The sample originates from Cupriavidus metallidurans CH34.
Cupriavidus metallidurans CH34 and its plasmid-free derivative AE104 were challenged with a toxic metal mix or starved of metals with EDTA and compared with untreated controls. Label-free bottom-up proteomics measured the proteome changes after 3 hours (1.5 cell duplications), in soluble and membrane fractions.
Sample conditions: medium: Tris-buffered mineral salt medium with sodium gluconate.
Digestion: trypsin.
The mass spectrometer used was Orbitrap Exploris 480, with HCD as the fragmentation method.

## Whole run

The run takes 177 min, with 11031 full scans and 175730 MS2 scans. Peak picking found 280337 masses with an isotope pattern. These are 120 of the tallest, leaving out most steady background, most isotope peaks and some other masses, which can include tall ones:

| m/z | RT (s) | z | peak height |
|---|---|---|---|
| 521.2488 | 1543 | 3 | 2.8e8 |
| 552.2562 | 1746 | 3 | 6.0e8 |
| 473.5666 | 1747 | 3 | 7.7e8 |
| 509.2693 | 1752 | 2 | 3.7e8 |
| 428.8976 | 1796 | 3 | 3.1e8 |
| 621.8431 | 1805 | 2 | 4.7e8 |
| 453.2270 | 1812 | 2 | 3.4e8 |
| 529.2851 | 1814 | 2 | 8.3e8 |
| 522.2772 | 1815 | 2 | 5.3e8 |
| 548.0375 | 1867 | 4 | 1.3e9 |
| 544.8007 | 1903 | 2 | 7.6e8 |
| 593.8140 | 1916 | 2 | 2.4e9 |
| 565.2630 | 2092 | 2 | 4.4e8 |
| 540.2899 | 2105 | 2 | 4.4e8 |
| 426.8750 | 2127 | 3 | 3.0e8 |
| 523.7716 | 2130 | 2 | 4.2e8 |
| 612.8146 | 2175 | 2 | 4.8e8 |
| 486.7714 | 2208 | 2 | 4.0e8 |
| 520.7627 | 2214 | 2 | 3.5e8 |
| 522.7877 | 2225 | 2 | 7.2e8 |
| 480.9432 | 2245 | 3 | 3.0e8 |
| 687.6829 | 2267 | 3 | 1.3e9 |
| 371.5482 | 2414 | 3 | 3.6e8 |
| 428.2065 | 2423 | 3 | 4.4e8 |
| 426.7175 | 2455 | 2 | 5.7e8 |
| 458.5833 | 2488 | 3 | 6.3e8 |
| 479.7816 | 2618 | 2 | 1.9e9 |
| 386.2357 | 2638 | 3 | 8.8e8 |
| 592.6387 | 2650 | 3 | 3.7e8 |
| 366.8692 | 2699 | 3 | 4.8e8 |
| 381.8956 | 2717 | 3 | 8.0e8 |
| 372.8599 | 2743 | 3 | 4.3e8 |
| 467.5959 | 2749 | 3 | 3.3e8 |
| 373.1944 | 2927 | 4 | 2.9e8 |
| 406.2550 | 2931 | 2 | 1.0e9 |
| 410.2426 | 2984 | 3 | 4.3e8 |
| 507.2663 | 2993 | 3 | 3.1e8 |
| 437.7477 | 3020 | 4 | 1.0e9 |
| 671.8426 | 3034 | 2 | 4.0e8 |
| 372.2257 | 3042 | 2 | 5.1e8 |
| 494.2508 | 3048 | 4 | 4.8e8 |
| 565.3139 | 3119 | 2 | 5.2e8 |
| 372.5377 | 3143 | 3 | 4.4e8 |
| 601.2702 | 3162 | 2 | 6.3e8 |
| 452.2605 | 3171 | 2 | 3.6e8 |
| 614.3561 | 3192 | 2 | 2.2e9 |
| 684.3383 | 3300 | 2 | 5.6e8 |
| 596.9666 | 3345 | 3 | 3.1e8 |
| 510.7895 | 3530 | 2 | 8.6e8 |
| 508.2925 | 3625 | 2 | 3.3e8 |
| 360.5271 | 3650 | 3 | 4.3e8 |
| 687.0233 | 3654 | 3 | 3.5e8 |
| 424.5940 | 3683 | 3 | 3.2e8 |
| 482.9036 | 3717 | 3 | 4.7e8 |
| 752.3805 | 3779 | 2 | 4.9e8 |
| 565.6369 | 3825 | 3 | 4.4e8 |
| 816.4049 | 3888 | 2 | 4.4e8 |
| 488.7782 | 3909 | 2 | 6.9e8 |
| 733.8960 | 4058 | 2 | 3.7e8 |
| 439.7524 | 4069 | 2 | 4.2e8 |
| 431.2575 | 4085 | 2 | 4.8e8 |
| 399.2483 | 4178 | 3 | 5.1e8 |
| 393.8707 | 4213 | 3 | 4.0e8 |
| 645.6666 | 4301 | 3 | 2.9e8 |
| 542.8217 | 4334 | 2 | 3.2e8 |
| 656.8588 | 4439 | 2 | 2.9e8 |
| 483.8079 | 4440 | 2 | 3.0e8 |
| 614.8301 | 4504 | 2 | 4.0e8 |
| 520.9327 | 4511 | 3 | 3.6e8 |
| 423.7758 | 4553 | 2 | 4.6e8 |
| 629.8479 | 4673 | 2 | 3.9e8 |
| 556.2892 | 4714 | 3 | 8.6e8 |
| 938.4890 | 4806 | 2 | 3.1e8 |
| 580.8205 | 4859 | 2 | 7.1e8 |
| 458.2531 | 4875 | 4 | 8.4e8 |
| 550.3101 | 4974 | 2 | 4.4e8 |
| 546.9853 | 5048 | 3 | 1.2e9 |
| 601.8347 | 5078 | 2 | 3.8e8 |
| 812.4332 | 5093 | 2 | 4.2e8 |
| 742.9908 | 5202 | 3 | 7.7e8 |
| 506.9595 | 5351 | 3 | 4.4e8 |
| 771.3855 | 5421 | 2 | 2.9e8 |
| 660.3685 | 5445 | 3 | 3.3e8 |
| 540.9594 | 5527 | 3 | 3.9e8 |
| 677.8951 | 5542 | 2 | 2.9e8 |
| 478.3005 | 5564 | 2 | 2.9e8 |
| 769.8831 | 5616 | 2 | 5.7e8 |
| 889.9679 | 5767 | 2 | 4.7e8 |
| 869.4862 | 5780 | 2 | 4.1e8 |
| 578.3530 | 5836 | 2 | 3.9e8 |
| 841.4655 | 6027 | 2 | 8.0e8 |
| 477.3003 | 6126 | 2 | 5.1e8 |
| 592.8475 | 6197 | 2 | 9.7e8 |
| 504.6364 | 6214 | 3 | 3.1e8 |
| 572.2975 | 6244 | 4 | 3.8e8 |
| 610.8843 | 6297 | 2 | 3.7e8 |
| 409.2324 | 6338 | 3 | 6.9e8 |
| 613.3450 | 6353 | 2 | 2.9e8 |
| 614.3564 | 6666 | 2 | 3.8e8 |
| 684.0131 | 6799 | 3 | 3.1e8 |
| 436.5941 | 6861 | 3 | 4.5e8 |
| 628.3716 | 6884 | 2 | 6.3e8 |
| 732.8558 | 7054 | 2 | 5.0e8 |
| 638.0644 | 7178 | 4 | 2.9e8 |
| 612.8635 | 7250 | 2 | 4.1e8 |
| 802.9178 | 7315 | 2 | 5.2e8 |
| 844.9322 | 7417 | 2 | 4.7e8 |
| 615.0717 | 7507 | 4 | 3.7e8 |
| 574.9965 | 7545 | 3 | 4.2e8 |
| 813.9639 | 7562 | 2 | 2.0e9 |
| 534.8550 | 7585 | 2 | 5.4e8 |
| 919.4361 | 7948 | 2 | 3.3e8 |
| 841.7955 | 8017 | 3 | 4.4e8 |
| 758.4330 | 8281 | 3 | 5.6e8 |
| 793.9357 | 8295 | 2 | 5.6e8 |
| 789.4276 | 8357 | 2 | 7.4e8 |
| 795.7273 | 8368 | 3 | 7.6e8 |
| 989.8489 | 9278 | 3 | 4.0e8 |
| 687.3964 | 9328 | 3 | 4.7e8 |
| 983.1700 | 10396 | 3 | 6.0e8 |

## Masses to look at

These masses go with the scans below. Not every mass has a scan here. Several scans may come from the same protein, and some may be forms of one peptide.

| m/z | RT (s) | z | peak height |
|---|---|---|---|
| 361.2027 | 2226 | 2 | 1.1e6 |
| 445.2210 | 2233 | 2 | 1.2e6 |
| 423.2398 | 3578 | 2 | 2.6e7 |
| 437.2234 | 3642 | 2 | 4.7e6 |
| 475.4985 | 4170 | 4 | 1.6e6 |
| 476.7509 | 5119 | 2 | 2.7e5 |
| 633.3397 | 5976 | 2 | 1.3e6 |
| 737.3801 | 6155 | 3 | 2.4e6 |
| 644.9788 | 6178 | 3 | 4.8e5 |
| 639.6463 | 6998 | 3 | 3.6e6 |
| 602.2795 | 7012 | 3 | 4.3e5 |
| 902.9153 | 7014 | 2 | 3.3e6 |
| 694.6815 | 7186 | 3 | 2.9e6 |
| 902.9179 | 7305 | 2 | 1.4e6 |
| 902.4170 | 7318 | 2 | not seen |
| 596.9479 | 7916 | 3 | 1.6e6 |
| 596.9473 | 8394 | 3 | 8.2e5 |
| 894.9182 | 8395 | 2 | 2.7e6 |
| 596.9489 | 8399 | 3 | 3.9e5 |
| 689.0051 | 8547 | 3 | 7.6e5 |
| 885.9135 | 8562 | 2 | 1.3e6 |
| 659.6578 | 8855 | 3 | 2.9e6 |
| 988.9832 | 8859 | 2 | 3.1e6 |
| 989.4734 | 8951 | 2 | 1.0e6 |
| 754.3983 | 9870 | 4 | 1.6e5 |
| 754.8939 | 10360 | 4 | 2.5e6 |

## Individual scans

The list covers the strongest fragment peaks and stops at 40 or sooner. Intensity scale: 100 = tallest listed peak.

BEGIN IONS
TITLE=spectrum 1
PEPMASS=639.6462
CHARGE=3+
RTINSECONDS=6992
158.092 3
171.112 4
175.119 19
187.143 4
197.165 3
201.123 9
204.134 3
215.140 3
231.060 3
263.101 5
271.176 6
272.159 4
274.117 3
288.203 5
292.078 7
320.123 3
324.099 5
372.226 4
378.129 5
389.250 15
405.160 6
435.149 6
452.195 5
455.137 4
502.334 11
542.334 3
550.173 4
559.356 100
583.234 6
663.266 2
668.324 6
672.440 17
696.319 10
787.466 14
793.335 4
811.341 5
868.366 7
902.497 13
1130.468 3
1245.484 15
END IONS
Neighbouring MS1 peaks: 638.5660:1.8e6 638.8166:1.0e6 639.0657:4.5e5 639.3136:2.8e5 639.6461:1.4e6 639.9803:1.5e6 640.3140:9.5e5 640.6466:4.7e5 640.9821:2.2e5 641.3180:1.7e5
Peak annotations:
y(1) +R 175.119
y(2) +L 288.203
y(3) +T 389.250
y(4) +L 502.334
y(5) +G 559.356
y(6) +I 672.440
y(7) +D 787.466
y(8) +D 902.497
b(3) +KYC[+57.0215] 452.195
b(4) +M 583.234
b(5) +L 696.319
b(6) +N[+0.9840] 811.341
b(7) +G 868.366
b(9) +FD 1130.468
b(10) +D 1245.484
y(1)-NH3 158.092
y(2)-NH3 271.176
y(3)-NH3 372.226
y(5)-NH3 542.334
b(6)-H2O 793.335
a(5) 668.324
int. IG 171.112
int. LT-CO 187.143
int. LT 215.140
int. DD 231.060
int. FD 263.101
int. GLT 272.159
int. C[+57.0215]M 292.078
int. N[+0.9840]GF 320.123
int. YC[+57.0215] 324.099
int. FDD 378.129
int. C[+57.0215]ML 405.160
int. N[+0.9840]GFD 435.149
Ranking:
1. KYC[+57.0215]MLN[+0.9840]GFDDIGLTLR (prob. 99%)
Protein: 3-isopropylmalate dehydratase small subunit (leuD, Q1LKH6)

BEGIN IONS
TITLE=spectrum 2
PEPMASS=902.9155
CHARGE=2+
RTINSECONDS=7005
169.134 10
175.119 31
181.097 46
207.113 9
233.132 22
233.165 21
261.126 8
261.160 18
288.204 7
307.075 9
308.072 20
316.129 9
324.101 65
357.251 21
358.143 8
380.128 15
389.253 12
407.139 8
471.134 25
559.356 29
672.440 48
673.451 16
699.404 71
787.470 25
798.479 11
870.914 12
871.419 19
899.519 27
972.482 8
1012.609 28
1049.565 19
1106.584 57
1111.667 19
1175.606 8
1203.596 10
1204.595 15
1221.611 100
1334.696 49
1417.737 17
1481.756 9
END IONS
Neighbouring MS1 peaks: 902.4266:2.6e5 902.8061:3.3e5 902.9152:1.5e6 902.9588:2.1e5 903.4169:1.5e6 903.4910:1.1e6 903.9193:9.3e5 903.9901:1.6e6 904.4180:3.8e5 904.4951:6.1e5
Relative to scan 1, the neutral mass is about 112.10 Da lighter. The peaks in common include scan 1's y(1), y(2), y(3), y(5), y(6) and y(7). Moved by the same mass: scan 1's b(4) to 471.134 (b(3) here).
Peak annotations:
y(1) +R 175.119
y(2) +L 288.204
y(3) +T 389.253
y(5) +GL 559.356
y(6) +I 672.440
y(7) +D 787.470
y(9) +FD 1049.565
y(10) +G 1106.584
y(11) +N[+0.9840] 1221.611
y(12) +L 1334.696
b(2) +YC[+57.0215] 324.101
b(3) +M[+15.9949] 471.134
y(11)-H2O 1203.596
y(11)-NH3 1204.595
y(13)-CH4SO 1417.737
b(3)-CH4SO 407.139
prec-CH4SO++ 870.914
int. M[+15.9949]L-CO 233.132
int. M[+15.9949]L 261.126
int. C[+57.0215]M[+15.9949] 308.072
prec-CH4SO++ isotope 871.419
Ranking:
1. YC[+57.0215]M[+15.9949]LN[+0.9840]GFDDIGLTLR (prob. 99%)
Protein: 3-isopropylmalate dehydratase small subunit (leuD, Q1LKH6)

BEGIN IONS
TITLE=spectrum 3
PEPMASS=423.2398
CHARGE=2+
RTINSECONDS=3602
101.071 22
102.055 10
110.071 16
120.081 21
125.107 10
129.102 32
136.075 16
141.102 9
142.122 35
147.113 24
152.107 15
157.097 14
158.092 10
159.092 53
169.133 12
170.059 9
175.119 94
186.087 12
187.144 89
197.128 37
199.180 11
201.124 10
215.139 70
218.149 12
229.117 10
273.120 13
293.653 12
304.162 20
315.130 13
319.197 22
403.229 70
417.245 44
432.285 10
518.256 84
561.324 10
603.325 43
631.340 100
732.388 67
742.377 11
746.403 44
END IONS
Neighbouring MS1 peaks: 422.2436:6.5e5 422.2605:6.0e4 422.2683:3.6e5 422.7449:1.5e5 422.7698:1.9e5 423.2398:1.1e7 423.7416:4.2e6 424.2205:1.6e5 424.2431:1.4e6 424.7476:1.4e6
Peak annotations:
y(1) +R 175.119
y(3) +LD 403.229
y(4) +D 518.256
y(5) +I 631.340
y(6) +T 732.388
b(2) +LT 215.139
y(1)-NH3 158.092
y(2)-NH3 273.120
b(2)-H2O 197.128
a(2) 187.144
int. ID-CO 201.124
int. ID 229.117
Ranking:
1. LTIDLDR (prob. 98%)
Protein: 3-isopropylmalate dehydratase small subunit (leuD, Q1LKH6)

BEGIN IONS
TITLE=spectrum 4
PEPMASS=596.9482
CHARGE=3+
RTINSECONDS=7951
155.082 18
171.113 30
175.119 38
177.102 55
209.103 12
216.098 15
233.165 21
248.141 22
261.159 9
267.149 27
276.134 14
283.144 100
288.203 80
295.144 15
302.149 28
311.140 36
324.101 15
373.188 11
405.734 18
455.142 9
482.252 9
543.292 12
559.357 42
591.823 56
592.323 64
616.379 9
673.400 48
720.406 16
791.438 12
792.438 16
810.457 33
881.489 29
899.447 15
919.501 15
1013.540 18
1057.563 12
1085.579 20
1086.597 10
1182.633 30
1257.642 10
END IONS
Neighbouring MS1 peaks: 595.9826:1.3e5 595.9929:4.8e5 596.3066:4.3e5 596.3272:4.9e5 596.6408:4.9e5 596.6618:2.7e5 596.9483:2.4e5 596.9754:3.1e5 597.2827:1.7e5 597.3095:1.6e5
Relative to scan 2, the neutral mass is about 15.99 Da lighter. Shared peaks include scan 2's b(2), y(1), y(2) and y(5). Moved by the same mass: that scan's b(3) to 455.142.
Peak annotations:
y(1) +R 175.119
y(2) +L 288.203
y(5) +GLT 559.357
b(2) +YC[+57.0215] 324.101
b(3) +M 455.142
Ranking:
1. YC[+57.0215]MLN[+0.9840]GFDDIGLTLR (prob. 65%)
Protein: 3-isopropylmalate dehydratase small subunit (leuD, Q1LKH6), if the peptide is right

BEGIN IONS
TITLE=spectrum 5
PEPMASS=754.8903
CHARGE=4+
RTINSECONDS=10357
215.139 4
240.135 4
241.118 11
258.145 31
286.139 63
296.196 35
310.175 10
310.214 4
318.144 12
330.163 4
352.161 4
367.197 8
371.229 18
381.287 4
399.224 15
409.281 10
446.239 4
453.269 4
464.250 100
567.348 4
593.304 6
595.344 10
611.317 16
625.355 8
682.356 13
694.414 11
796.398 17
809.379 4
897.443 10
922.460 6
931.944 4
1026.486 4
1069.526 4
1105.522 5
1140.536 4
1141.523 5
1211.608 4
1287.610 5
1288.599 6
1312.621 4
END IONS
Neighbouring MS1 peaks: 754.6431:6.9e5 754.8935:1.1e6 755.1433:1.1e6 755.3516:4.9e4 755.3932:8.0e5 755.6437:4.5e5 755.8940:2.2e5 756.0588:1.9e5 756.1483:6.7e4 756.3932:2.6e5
Peak annotations:
y(2) +YK 310.175
y(3) +G 367.197
y(4) +P 464.250
y(5) +F 611.317
y(6) +A 682.356
y(7) +N 796.398
y(8) +T 897.443
y(9) +E 1026.486
y(10) +N 1140.536
y(11) +F 1287.610
b(3) +N[+0.9840]GL 286.139
b(4) +L 399.224
b(6) +PV 595.344
b(7) +V 694.414
y(4)-H2O 446.239
y(16)-NH3++ 931.944
a(3) 258.145
a(4) 371.229
a(6) 567.348
int. LT 215.139
int. PVV 296.196
int. LPV 310.214
int. PGY 318.144
int. LTD 330.163
int. VDH 352.161
int. LPVV 409.281
int. PVVLTD 625.355
Ranking:
1. N[+0.9840]GLLPVVLTDLQVDHLFNETNAFPGYK as its M+1 isotope (prob. 90%)
Protein: 3-isopropylmalate dehydratase small subunit (leuD, Q1LKH6)

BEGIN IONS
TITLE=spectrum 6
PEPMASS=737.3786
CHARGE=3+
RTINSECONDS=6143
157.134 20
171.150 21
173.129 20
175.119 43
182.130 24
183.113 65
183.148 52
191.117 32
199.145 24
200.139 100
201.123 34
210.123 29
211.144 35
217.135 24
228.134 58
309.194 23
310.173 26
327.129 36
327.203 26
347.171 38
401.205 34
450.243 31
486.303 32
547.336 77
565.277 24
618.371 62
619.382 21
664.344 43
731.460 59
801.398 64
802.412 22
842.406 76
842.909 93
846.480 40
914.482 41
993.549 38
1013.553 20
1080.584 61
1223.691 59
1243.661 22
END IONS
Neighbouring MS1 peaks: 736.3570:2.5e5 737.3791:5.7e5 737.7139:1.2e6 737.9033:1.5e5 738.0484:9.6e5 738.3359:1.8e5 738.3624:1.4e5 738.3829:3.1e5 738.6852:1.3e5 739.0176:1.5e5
Peak annotations:
y(4) 547.336
y(5) +A 618.371
y(6) +I 731.460
y(7) +D 846.480
y(8) +F 993.549
y(9) +S 1080.584
y(10) +Y 1243.661
y(15)++ 842.406
b(2) +QV 228.134
b(3) +V 327.203
y(3)-NH3++ 217.135
b(2)-H2O 210.123
b(3)-H2O 309.194
b(3)-NH3 310.173
a(2) 200.139
int. VV-CO 171.150
int. VT-CO 173.129
int. VT-H2O 183.113
int. VV 199.145
int. VT 201.123
int. PGGD 327.129
y(15)++ isotope 842.909
Ranking:
1. QVVVTPGGDNYSFDIAPFRK (prob. 99%)
Protein: 3-isopropylmalate dehydratase small subunit (leuD, Q1LKH6)

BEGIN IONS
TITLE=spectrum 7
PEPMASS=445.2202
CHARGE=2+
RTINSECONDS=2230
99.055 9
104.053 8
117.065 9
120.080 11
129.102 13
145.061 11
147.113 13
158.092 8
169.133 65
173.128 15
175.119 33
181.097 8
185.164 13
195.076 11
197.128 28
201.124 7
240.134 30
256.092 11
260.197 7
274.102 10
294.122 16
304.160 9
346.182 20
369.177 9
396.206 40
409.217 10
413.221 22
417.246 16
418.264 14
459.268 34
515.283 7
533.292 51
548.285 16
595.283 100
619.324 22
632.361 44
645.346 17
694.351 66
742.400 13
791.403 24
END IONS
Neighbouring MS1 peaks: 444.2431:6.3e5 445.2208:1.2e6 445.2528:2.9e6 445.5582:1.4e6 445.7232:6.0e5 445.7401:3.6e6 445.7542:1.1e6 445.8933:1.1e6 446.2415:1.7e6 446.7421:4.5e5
Peak annotations:
y(1) +R 175.119
y(3) +GN 346.182
y(4) +L 459.268
y(5) +W 645.346
y(6) +P 742.400
y(1)-NH3 158.092
b(2)-CH4SO 181.097
prec-CH4SO++ 413.221
imm(M) 104.053
Ranking:
1. M[+15.9949]PWLGNR (prob. 99%)
Protein: 3-isopropylmalate dehydratase small subunit (leuD, Q1LKH6)
Another precursor seems to contribute: VPVGEFSR/2 at m/z 445.74, with b(2) 197.128, y(3) 409.217, y(5) 595.283, y(6) 694.351, y(7) 791.403

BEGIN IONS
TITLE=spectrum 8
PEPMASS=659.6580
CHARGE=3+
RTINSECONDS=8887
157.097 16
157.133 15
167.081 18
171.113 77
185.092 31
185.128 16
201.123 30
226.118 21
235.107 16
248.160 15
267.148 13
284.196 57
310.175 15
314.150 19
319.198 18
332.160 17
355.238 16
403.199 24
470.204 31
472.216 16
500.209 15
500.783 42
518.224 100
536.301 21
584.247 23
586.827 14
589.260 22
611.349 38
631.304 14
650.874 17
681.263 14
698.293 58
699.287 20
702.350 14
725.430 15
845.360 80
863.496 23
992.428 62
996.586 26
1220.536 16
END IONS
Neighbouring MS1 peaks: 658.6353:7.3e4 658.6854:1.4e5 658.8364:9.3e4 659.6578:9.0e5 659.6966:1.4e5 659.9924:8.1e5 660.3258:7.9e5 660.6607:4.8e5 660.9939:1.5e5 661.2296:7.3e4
Peak annotations:
y(2) +YK 310.175
y(3) +C[+57.0215] 470.204
y(4) +N 584.247
y(5) +N 698.293
y(6) +F 845.360
y(7) +F 992.428
y(9) +DI 1220.536
b(2) +AV 171.113
b(3) +I 284.196
b(4) +A 355.238
y(5)-NH3 681.263
int. PS-CO 157.097
int. IA-CO 157.133
int. PS-H2O 167.081
int. PS 185.092
int. IA 185.128
int. SF 235.107
int. PSF-H2O 314.150
int. PSF 332.160
int. APSF 403.199
int. PSFAD 518.224
int. PSFADI 631.304
Ranking:
1. AVIAPSFADIFFNNC[+57.0215]YK (prob. 99%)
Protein: 3-isopropylmalate dehydratase small subunit (leuD, Q1LKH6)

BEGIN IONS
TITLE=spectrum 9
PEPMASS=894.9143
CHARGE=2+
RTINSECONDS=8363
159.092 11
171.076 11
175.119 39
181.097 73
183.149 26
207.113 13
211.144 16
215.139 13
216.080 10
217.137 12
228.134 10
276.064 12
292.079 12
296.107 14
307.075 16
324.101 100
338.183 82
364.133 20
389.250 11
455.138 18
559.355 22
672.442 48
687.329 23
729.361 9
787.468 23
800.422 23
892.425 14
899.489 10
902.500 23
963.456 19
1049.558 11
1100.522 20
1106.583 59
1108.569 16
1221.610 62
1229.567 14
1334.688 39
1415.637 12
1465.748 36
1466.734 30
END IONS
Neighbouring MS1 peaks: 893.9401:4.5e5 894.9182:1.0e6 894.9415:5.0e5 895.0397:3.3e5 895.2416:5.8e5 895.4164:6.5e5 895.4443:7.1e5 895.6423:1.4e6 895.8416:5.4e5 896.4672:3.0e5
Relative to scan 2, the neutral mass is about 16.00 Da lighter. The peaks in common include scan 2's y(3), y(5), y(6), y(7), y(9), y(10), y(11) and y(12). Moved by the same mass: scan 2's b(3) to 455.138.
Peak annotations:
y(1) +R 175.119
y(3) +TL 389.250
y(5) +GL 559.355
y(6) +I 672.442
y(7) +D 787.468
y(8) +D 902.500
y(9) +F 1049.558
y(10) +G 1106.583
y(11) +N[+0.9840] 1221.610
y(12) +L 1334.688
y(13) +M 1465.748
b(2) +YC[+57.0215] 324.101
b(3) +M 455.138
a(2) 296.107
int. LT 215.139
int. C[+57.0215]M 292.079
Ranking:
1. YC[+57.0215]MLN[+0.9840]GFDDIGLTLR (prob. 99%)
Protein: 3-isopropylmalate dehydratase small subunit (leuD, Q1LKH6)

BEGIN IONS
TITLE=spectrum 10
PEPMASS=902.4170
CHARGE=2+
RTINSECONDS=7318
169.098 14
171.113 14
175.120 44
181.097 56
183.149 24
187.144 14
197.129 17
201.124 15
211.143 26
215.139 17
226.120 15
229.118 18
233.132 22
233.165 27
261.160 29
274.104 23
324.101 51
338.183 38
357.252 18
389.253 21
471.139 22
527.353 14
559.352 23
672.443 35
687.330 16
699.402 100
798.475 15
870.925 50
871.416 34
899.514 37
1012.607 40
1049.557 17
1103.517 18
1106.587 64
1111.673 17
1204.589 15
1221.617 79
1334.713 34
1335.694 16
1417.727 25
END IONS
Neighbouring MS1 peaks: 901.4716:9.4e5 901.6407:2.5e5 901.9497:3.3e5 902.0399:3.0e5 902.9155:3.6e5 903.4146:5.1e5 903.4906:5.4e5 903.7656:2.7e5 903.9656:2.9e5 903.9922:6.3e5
Against scan 2, the neutral mass is about 1.00 Da lighter. Recurring here: scan 2's b(2), b(3), y(1), y(3), y(5), y(6), y(9) and y(10).
Peak annotations:
y(1) +R 175.120
y(3) +TL 389.253
y(5) +GL 559.352
y(6) +I 672.443
y(9) +FDD 1049.557
y(10) +G 1106.587
b(2) +YC[+57.0215] 324.101
b(3) +M[+15.9949] 471.139
Ranking:
1. YC[+57.0215]M[+15.9949]LNGFDDIGLTLR (prob. 90%)
Protein: 3-isopropylmalate dehydratase small subunit (leuD, Q1LKH6)

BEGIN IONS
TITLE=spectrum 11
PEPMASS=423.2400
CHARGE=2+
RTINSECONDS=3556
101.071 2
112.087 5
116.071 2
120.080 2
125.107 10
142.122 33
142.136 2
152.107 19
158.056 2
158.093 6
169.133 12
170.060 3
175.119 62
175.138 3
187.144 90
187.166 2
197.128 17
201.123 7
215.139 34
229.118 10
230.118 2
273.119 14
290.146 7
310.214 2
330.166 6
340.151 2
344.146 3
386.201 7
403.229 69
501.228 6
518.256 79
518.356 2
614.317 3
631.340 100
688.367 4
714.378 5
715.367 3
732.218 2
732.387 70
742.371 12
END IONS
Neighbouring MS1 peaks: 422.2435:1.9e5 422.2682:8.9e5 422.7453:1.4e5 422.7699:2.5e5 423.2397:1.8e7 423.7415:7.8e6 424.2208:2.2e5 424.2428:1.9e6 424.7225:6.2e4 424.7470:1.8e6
Same precursor as scan 3. The peaks in common include scan 3's b(2), y(1), y(3), y(4), y(5) and y(6).
Peak annotations:
y(1) +R 175.119
y(2) +D 290.146
y(3) +L 403.229
y(4) +D 518.256
y(5) +I 631.340
y(6) +T 732.387
b(2) +LT 215.139
y(1)-NH3 158.093
y(2)-NH3 273.119
y(3)-NH3 386.201
y(4)-NH3 501.228
y(5)-NH3 614.317
y(6)-H2O 714.378
y(6)-NH3 715.367
b(2)-H2O 197.128
b(3)-H2O 310.214
a(2) 187.144
int. ID-CO 201.123
int. ID 229.118
int. TID 330.166
int. DLD 344.146
imm(R-NH3) 112.087
Ranking:
1. LTIDLDR (prob. 99%)
Protein: 3-isopropylmalate dehydratase small subunit (leuD, Q1LKH6)

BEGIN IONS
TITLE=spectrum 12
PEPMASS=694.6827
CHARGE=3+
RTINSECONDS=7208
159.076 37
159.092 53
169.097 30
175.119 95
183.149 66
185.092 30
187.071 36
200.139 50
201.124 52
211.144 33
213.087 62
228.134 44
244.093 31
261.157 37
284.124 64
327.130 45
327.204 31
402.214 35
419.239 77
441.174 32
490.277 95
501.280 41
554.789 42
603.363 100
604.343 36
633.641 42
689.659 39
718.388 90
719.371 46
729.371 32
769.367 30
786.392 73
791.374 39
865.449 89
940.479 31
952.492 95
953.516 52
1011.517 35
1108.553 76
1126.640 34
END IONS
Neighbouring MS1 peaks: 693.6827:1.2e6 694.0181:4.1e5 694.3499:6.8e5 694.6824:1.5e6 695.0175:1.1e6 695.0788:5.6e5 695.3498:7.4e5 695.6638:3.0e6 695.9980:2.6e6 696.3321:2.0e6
Relative to scan 6, the neutral mass is about 128.09 Da lighter. Shared peaks include scan 6's b(2) and b(3). Shifted by that mass: scan 6's y(4) to 419.239 (y(3) here), y(5) to 490.277 (y(4) here), y(6) to 603.363 (y(5) here), y(7) to 718.388 (y(6) here), y(8) to 865.449 (y(7) here).
Peak annotations:
y(1) +R 175.119
y(3) +PF 419.239
y(4) +A 490.277
y(5) +I 603.363
y(6) +D 718.388
y(7) +F 865.449
y(8) +S 952.492
b(2) +QV 228.134
b(3) +V 327.204
y(3)-NH3 402.214
y(14)-H2O++ 769.367
a(2) 200.139
int. AP 169.097
int. VT 201.124
int. PGGD 327.130
int. PGGDN 441.174
Ranking:
1. QVVVTPGGDNYSFDIAPFR (prob. 99%)
Protein: 3-isopropylmalate dehydratase small subunit (leuD, Q1LKH6)

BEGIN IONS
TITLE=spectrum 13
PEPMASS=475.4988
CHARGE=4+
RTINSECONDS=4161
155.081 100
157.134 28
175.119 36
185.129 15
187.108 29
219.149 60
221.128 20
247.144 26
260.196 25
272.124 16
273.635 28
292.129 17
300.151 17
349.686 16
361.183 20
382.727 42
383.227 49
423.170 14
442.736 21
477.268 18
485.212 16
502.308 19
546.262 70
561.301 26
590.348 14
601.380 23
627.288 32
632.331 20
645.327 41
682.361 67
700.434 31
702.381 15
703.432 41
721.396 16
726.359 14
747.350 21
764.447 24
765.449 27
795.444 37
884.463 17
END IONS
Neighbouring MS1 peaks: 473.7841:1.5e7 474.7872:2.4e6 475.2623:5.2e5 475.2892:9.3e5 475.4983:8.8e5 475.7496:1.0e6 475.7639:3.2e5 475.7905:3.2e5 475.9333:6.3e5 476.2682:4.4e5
Peak annotations: no ion series assigned
Ranking: unknown

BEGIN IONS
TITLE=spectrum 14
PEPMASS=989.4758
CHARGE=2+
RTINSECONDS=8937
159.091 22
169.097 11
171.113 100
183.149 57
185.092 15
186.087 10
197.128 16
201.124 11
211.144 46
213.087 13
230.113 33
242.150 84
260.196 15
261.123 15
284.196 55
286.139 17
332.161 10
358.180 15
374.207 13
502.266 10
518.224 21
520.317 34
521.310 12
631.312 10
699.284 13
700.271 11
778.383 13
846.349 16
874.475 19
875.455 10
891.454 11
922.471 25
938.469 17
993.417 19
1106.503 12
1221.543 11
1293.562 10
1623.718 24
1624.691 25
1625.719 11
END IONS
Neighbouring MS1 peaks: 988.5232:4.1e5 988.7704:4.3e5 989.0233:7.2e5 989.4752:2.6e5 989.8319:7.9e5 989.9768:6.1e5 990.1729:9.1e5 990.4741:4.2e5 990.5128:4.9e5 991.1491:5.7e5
Relative to scan 8, the neutral mass is about 0.98 Da heavier. Recurring here: that scan's b(2) and b(3). Shifted by that mass: scan 8's y(5) to 699.284, y(6) to 846.349, y(7) to 993.417, y(9) to 1221.543.
Peak annotations:
y(5) 699.284
y(6) +F 846.349
y(7) +F 993.417
y(8) +I 1106.503
y(9) +D 1221.543
y(13) 1623.718
b(2) +AV 171.113
b(3) +I 284.196
b(6)-H2O 521.310
int. PSF 332.161
int. PSFAD 518.224
int. PSFADI 631.312
Ranking:
1. AVIAPSFADIFFNN[+0.9840]C[+57.0215]YK (prob. 50%)
2. AVIAPSFADIFFN[+0.9840]NC[+57.0215]YK (prob. 45%)
The fragments leave the site open.
Protein: 3-isopropylmalate dehydratase small subunit (leuD, Q1LKH6)

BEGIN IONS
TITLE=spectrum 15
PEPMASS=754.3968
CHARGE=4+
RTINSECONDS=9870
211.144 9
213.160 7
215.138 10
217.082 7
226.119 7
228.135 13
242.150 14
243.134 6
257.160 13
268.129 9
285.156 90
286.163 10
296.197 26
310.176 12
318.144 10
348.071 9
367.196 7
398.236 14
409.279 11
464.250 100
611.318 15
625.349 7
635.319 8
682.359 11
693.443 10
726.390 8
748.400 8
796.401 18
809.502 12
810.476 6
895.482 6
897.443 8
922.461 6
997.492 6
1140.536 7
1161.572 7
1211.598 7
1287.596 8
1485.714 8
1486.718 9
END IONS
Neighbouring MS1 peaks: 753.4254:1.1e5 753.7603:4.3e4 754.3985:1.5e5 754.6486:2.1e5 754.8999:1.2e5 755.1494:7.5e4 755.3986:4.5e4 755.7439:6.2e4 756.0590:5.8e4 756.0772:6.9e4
Peak annotations:
y(2) +YK 310.176
y(3) +G 367.196
y(4) +P 464.250
y(5) +F 611.318
y(6) +A 682.359
y(7) +N 796.401
y(8) +T 897.443
y(10) +NE 1140.536
y(11) +F 1287.596
y(20)++ 1161.572
b(3) +NGL 285.156
b(4) +L 398.236
b(3)-NH3 268.129
a(3) 257.160
int. LP 211.144
int. VL 213.160
int. LT 215.138
int. TD 217.082
int. QV 228.135
int. LQ 242.150
int. PVV 296.197
int. PGY 318.144
int. LPVV 409.279
Ranking:
1. NGLLPVVLTDLQVDHLFNETNAFPGYK (prob. 90%)
Protein: 3-isopropylmalate dehydratase small subunit (leuD, Q1LKH6)

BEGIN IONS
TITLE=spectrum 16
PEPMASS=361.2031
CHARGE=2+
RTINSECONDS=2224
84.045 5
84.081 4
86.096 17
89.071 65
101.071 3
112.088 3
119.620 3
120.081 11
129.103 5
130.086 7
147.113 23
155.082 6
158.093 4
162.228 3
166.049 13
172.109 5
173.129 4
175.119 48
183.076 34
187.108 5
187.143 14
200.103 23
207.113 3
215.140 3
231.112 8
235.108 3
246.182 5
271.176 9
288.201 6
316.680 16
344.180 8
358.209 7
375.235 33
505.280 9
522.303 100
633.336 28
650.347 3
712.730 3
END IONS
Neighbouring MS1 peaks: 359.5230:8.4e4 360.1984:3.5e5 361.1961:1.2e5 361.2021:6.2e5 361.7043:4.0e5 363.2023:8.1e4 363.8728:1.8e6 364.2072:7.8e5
Peak annotations:
y(1) +R 175.119
y(2) +L 288.201
y(3) +S 375.235
y(4) +F 522.303
b(3) +AGA 200.103
y(1)-NH3 158.093
y(2)-NH3 271.176
y(3)-NH3 358.209
y(4)-NH3 505.280
y(6)-NH3 633.336
y(6)-H2O++ 316.680
a(2) 101.071
a(3) 172.109
int. FS-CO 207.113
int. FS 235.108
imm(L/I) 86.096
imm(R-NH3) 112.088
imm(F) 120.081
Ranking:
1. AGAFSLR (prob. 95%)
Protein: ATPase autophosphorylase, conjugal transfer protein (trbB, Q5NV43)

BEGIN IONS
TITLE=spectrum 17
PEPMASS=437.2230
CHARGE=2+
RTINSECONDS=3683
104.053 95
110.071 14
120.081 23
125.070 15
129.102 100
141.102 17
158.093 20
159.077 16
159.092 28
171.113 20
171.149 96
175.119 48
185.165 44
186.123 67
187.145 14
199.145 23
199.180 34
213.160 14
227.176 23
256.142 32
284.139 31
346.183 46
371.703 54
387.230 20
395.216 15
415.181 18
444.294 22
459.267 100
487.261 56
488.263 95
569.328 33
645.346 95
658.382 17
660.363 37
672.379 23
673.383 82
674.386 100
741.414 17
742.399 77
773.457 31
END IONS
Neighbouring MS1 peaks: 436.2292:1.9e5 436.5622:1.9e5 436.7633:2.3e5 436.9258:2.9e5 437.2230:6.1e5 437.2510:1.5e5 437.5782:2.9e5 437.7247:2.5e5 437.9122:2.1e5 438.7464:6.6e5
Compared with scan 7, the neutral mass is about 15.99 Da lighter. Shared peaks include scan 7's y(1), y(3), y(4), y(5) and y(6).
Peak annotations:
y(1) +R 175.119
y(3) +GN 346.183
y(4) +L 459.267
y(5) +W 645.346
y(6) +P 742.399
y(6)++ 371.703
b(3) +MPW 415.181
y(1)-NH3 158.093
imm(M) 104.053
imm(W) 159.092
Ranking:
1. MPWLGNR (prob. 98%)
Protein: 3-isopropylmalate dehydratase small subunit (leuD, Q1LKH6)

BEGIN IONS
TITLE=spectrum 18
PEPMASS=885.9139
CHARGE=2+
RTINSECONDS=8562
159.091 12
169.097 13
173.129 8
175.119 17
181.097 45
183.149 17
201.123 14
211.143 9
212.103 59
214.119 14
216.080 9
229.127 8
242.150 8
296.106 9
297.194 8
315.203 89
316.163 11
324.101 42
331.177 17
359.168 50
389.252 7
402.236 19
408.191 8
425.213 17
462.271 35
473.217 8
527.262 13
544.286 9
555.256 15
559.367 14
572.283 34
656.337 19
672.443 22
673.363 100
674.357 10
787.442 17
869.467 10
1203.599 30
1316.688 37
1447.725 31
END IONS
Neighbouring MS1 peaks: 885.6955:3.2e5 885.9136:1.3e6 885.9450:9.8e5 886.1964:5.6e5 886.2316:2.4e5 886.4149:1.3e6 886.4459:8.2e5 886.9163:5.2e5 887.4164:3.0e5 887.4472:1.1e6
Relative to scan 9, the neutral mass is about 18.00 Da lighter. Recurring here: that scan's b(2), y(1), y(3) and y(6). Shifted by that mass: scan 9's y(11) to 1203.599, y(12) to 1316.688, y(13) to 1447.725.
Peak annotations:
y(1) +R 175.119
y(3) +TL 389.252
y(6) +IGL 672.443
y(11) 1203.599
y(12) +L 1316.688
y(13) +M 1447.725
b(2) +YC[+57.0215] 324.101
a(2) 296.106
Ranking:
1. YC[+57.0215]MLN[-17.0265]GFDDIGLTLR (prob. 70%)
Protein: 3-isopropylmalate dehydratase small subunit (leuD, Q1LKH6), if the peptide is right

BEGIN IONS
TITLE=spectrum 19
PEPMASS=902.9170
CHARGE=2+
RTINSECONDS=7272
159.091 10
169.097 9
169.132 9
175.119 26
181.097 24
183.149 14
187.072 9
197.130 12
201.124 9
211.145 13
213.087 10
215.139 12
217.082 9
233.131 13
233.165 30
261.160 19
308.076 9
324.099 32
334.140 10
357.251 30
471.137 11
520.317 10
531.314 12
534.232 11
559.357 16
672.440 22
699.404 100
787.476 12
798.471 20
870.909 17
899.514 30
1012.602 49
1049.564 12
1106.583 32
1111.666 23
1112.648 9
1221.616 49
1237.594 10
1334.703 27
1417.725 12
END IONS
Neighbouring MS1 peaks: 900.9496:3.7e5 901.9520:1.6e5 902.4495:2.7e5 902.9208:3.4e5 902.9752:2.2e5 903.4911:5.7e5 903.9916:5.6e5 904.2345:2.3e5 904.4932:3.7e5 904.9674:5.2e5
Same precursor as scan 2, but 4 min later. The peaks in common include scan 2's y(1), y(5), y(6), y(7), y(9), y(10), y(11) and y(12).
Peak annotations:
y(1) +R 175.119
y(5) 559.357
y(6) +I 672.440
y(7) +D 787.476
y(9) +FD 1049.564
y(10) +G 1106.583
y(11) +N[+0.9840] 1221.616
y(12) +L 1334.703
b(2) +YC[+57.0215] 324.099
b(3) +M[+15.9949] 471.137
y(13)-CH4SO 1417.725
Ranking:
1. YC[+57.0215]M[+15.9949]LN[+0.9840]GFDDIGLTLR (prob. 90%)
Protein: 3-isopropylmalate dehydratase small subunit (leuD, Q1LKH6)

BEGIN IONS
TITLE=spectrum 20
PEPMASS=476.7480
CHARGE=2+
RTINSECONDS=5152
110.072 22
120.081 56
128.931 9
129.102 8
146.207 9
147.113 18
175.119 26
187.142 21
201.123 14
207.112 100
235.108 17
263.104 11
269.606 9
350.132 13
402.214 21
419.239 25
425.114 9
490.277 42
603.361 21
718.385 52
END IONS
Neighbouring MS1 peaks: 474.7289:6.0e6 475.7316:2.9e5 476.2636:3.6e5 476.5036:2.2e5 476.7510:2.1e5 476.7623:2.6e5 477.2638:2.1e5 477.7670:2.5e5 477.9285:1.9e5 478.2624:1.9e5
Against scan 12, the neutral mass is about 1129.54 Da lighter. Recurring here: scan 12's y(1), y(3), y(4), y(5) and y(6).
Peak annotations:
y(1) +R 175.119
y(3) +PF 419.239
y(4) +A 490.277
y(5) +I 603.361
y(6) +D 718.385
b(2) +SF 235.108
b(3) +D 350.132
y(3)-NH3 402.214
a(2) 207.112
int. FD 263.104
imm(F) 120.081
Ranking:
1. SFDIAPFR (prob. 99%)
Protein: 3-isopropylmalate dehydratase small subunit (leuD, Q1LKH6)

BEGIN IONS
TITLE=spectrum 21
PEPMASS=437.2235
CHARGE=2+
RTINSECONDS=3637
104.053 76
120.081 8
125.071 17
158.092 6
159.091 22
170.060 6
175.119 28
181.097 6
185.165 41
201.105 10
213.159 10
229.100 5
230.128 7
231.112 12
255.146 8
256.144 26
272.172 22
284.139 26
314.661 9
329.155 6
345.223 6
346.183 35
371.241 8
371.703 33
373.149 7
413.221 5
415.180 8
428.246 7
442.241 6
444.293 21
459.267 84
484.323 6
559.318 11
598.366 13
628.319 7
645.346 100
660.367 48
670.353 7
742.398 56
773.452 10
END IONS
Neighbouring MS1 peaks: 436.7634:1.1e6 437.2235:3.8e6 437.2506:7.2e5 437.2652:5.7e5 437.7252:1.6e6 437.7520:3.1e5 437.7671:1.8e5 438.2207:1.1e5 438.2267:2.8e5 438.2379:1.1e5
The same precursor as scan 17. Shared peaks include scan 17's b(3), y(1), y(3), y(4), y(5), y(6) and y(6)++.
Peak annotations:
y(1) +R 175.119
y(3) +GN 346.183
y(4) +L 459.267
y(5) +W 645.346
y(6) +P 742.398
y(6)++ 371.703
b(2) +MP 229.100
b(3) +W 415.180
y(1)-NH3 158.092
y(3)-NH3 329.155
y(4)-NH3 442.241
y(5)-NH3 628.319
y(5)-NH3++ 314.661
a(2) 201.105
int. PW-CO 256.144
int. PW 284.139
imm(M) 104.053
imm(W) 159.091
Ranking:
1. MPWLGNR (prob. 99%)
Protein: 3-isopropylmalate dehydratase small subunit (leuD, Q1LKH6)
Another precursor seems to contribute: VLTDVLGR/2 at m/z 436.76, with b(2) 213.159, y(3) 345.223, y(4) 444.293, y(5) 559.318, y(6) 660.367, y(7) 773.452

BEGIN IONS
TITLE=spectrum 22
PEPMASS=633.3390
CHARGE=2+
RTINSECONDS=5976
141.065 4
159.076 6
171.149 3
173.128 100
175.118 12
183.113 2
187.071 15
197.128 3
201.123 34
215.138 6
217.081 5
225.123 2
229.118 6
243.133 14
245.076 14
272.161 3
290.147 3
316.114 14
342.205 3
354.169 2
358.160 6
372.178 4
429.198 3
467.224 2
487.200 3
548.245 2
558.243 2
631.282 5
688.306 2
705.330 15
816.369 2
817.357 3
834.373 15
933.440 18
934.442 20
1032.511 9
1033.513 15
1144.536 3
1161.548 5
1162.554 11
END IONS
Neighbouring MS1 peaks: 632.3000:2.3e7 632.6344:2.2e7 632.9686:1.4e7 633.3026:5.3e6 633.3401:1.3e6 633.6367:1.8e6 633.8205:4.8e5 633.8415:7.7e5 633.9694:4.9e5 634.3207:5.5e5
Peak annotations:
y(1) +R 175.118
b(2) +SA 159.076
b(2)-H2O 141.065
Ranking:
1. SASEETLLFLR (prob. 60%)
Protein: Uncharacterized protein (Rmet_5907, Q1LAR0), if the peptide is right

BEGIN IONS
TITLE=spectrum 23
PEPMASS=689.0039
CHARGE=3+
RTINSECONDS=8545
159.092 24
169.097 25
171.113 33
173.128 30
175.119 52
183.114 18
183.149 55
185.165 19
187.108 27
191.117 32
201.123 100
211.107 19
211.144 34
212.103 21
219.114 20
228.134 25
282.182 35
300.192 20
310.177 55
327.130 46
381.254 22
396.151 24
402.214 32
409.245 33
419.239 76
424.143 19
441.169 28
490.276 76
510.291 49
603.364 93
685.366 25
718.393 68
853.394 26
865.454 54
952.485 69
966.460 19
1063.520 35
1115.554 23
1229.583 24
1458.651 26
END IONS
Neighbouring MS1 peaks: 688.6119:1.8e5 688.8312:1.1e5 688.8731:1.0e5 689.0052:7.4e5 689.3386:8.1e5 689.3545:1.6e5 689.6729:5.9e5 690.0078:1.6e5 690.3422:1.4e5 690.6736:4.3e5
Relative to scan 12, the neutral mass is about 17.04 Da lighter. Recurring here: scan 12's y(1), y(3), y(4), y(5), y(6), y(7) and y(8).
Peak annotations:
y(1) +R 175.119
y(3) +PF 419.239
y(4) +A 490.276
y(5) +I 603.364
y(6) +D 718.393
y(7) +F 865.454
y(8) +S 952.485
y(9) +Y 1115.554
y(10) +N 1229.583
y(13) +GGD 1458.651
b(2) +[-17.0265]-QV 211.107
b(3) +V 310.177
b(4) +V 409.245
b(5) +T 510.291
y(3)-NH3 402.214
a(2) 183.114
a(3) 282.182
int. AP 169.097
int. VT-CO 173.128
int. VT 201.123
int. PGG 212.103
int. VVT 300.192
int. PGGD 327.130
int. PGGDN 441.169
Ranking:
1. [-17.0265]-QVVVTPGGDNYSFDIAPFR (prob. 99%)
Protein: 3-isopropylmalate dehydratase small subunit (leuD, Q1LKH6)

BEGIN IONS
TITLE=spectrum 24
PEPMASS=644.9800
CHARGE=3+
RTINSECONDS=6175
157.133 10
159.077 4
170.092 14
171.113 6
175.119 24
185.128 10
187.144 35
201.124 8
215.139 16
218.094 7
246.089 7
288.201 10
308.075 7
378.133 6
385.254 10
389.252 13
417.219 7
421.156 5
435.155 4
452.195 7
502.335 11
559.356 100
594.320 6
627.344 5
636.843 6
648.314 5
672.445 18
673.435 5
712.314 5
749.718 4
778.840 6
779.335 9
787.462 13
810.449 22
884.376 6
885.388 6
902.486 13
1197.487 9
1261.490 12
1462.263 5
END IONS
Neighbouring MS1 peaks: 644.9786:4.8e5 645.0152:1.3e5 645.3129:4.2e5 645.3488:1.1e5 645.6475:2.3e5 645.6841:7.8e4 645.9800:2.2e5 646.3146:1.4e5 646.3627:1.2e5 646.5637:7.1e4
Against scan 1, this peptide measures about 16.00 Da heavier. Shared peaks include that scan's y(1), y(2), y(3), y(4), y(5), y(6), y(7) and y(8). Moved by the same mass: scan 1's b(5) to 712.314, b(7) to 884.376, b(10) to 1261.490.
Peak annotations:
y(1) +R 175.119
y(2) +L 288.201
y(3) +T 389.252
y(4) +L 502.335
y(5) +G 559.356
y(6) +I 672.445
y(7) +D 787.462
y(8) +D 902.486
b(3) +KYC[+57.0215] 452.195
b(5) +M[+15.9949]L 712.314
b(7) +N[+0.9840]G 884.376
b(10) +FDD 1261.490
b(5)-CH4SO 648.314
b(10)-CH4SO 1197.487
int. IG 171.113
int. LT-CO 187.144
int. LT 215.139
int. C[+57.0215]M[+15.9949] 308.075
int. C[+57.0215]M[+15.9949]L 421.156
int. N[+0.9840]GFD 435.155
Ranking:
1. KYC[+57.0215]M[+15.9949]LN[+0.9840]GFDDIGLTLR (prob. 90%)
Protein: 3-isopropylmalate dehydratase small subunit (leuD, Q1LKH6)

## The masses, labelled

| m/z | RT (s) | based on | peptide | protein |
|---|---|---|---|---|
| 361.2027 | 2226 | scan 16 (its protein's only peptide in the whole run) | AGAFSLR | trbB (rests on one peptide) |
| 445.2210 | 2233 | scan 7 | M[+15.9949]PWLGNR | leuD |
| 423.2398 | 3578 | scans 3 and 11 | LTIDLDR | leuD |
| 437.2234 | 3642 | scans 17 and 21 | MPWLGNR | leuD |
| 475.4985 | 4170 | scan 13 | no label | - |
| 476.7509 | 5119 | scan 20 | SFDIAPFR | leuD |
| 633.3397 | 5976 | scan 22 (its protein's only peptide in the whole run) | SASEETLLFLR (uncertain) | Uncharacterized protein (Q1LAR0), if the peptide is right (rests on one peptide) |
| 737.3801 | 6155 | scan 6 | QVVVTPGGDNYSFDIAPFRK | leuD |
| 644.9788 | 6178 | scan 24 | KYC[+57.0215]M[+15.9949]LN[+0.9840]GFDDIGLTLR | leuD |
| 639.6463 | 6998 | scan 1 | KYC[+57.0215]MLN[+0.9840]GFDDIGLTLR | leuD |
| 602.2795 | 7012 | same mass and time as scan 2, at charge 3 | YC[+57.0215]M[+15.9949]LN[+0.9840]GFDDIGLTLR | leuD |
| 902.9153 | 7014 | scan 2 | YC[+57.0215]M[+15.9949]LN[+0.9840]GFDDIGLTLR | leuD |
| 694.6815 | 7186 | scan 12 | QVVVTPGGDNYSFDIAPFR | leuD |
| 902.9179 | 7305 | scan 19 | YC[+57.0215]M[+15.9949]LN[+0.9840]GFDDIGLTLR | leuD |
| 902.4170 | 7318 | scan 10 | YC[+57.0215]M[+15.9949]LNGFDDIGLTLR | leuD |
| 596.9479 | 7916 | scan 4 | YC[+57.0215]MLN[+0.9840]GFDDIGLTLR (uncertain) | leuD, if the peptide is right |
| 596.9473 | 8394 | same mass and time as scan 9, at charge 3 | YC[+57.0215]MLN[+0.9840]GFDDIGLTLR | leuD |
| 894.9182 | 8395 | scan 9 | YC[+57.0215]MLN[+0.9840]GFDDIGLTLR | leuD |
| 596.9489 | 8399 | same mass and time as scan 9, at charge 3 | YC[+57.0215]MLN[+0.9840]GFDDIGLTLR | leuD |
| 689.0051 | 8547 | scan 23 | [-17.0265]-QVVVTPGGDNYSFDIAPFR | leuD |
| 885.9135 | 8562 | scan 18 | YC[+57.0215]MLN[-17.0265]GFDDIGLTLR (uncertain) | leuD, if the peptide is right |
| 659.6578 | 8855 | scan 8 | AVIAPSFADIFFNNC[+57.0215]YK | leuD |
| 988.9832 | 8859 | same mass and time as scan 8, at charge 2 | AVIAPSFADIFFNNC[+57.0215]YK | leuD |
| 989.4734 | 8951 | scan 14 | AVIAPSFADIFFNN[+0.9840]C[+57.0215]YK (site uncertain) | leuD |
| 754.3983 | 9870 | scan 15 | NGLLPVVLTDLQVDHLFNETNAFPGYK | leuD |
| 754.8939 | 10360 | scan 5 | N[+0.9840]GLLPVVLTDLQVDHLFNETNAFPGYK as its M+1 isotope | leuD |

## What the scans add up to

- Scans 1, 2, 3, 5, 6, 7, 8, 9, 10, 11, 12, 14, 15, 17, 19, 20, 21, 23 and 24: 9 peptides of 3-isopropylmalate dehydratase small subunit (leuD, Q1LKH6). These scans cover residues 106-191 and 207-213 of its 216 residues. Scans 4 and 18 may belong here too.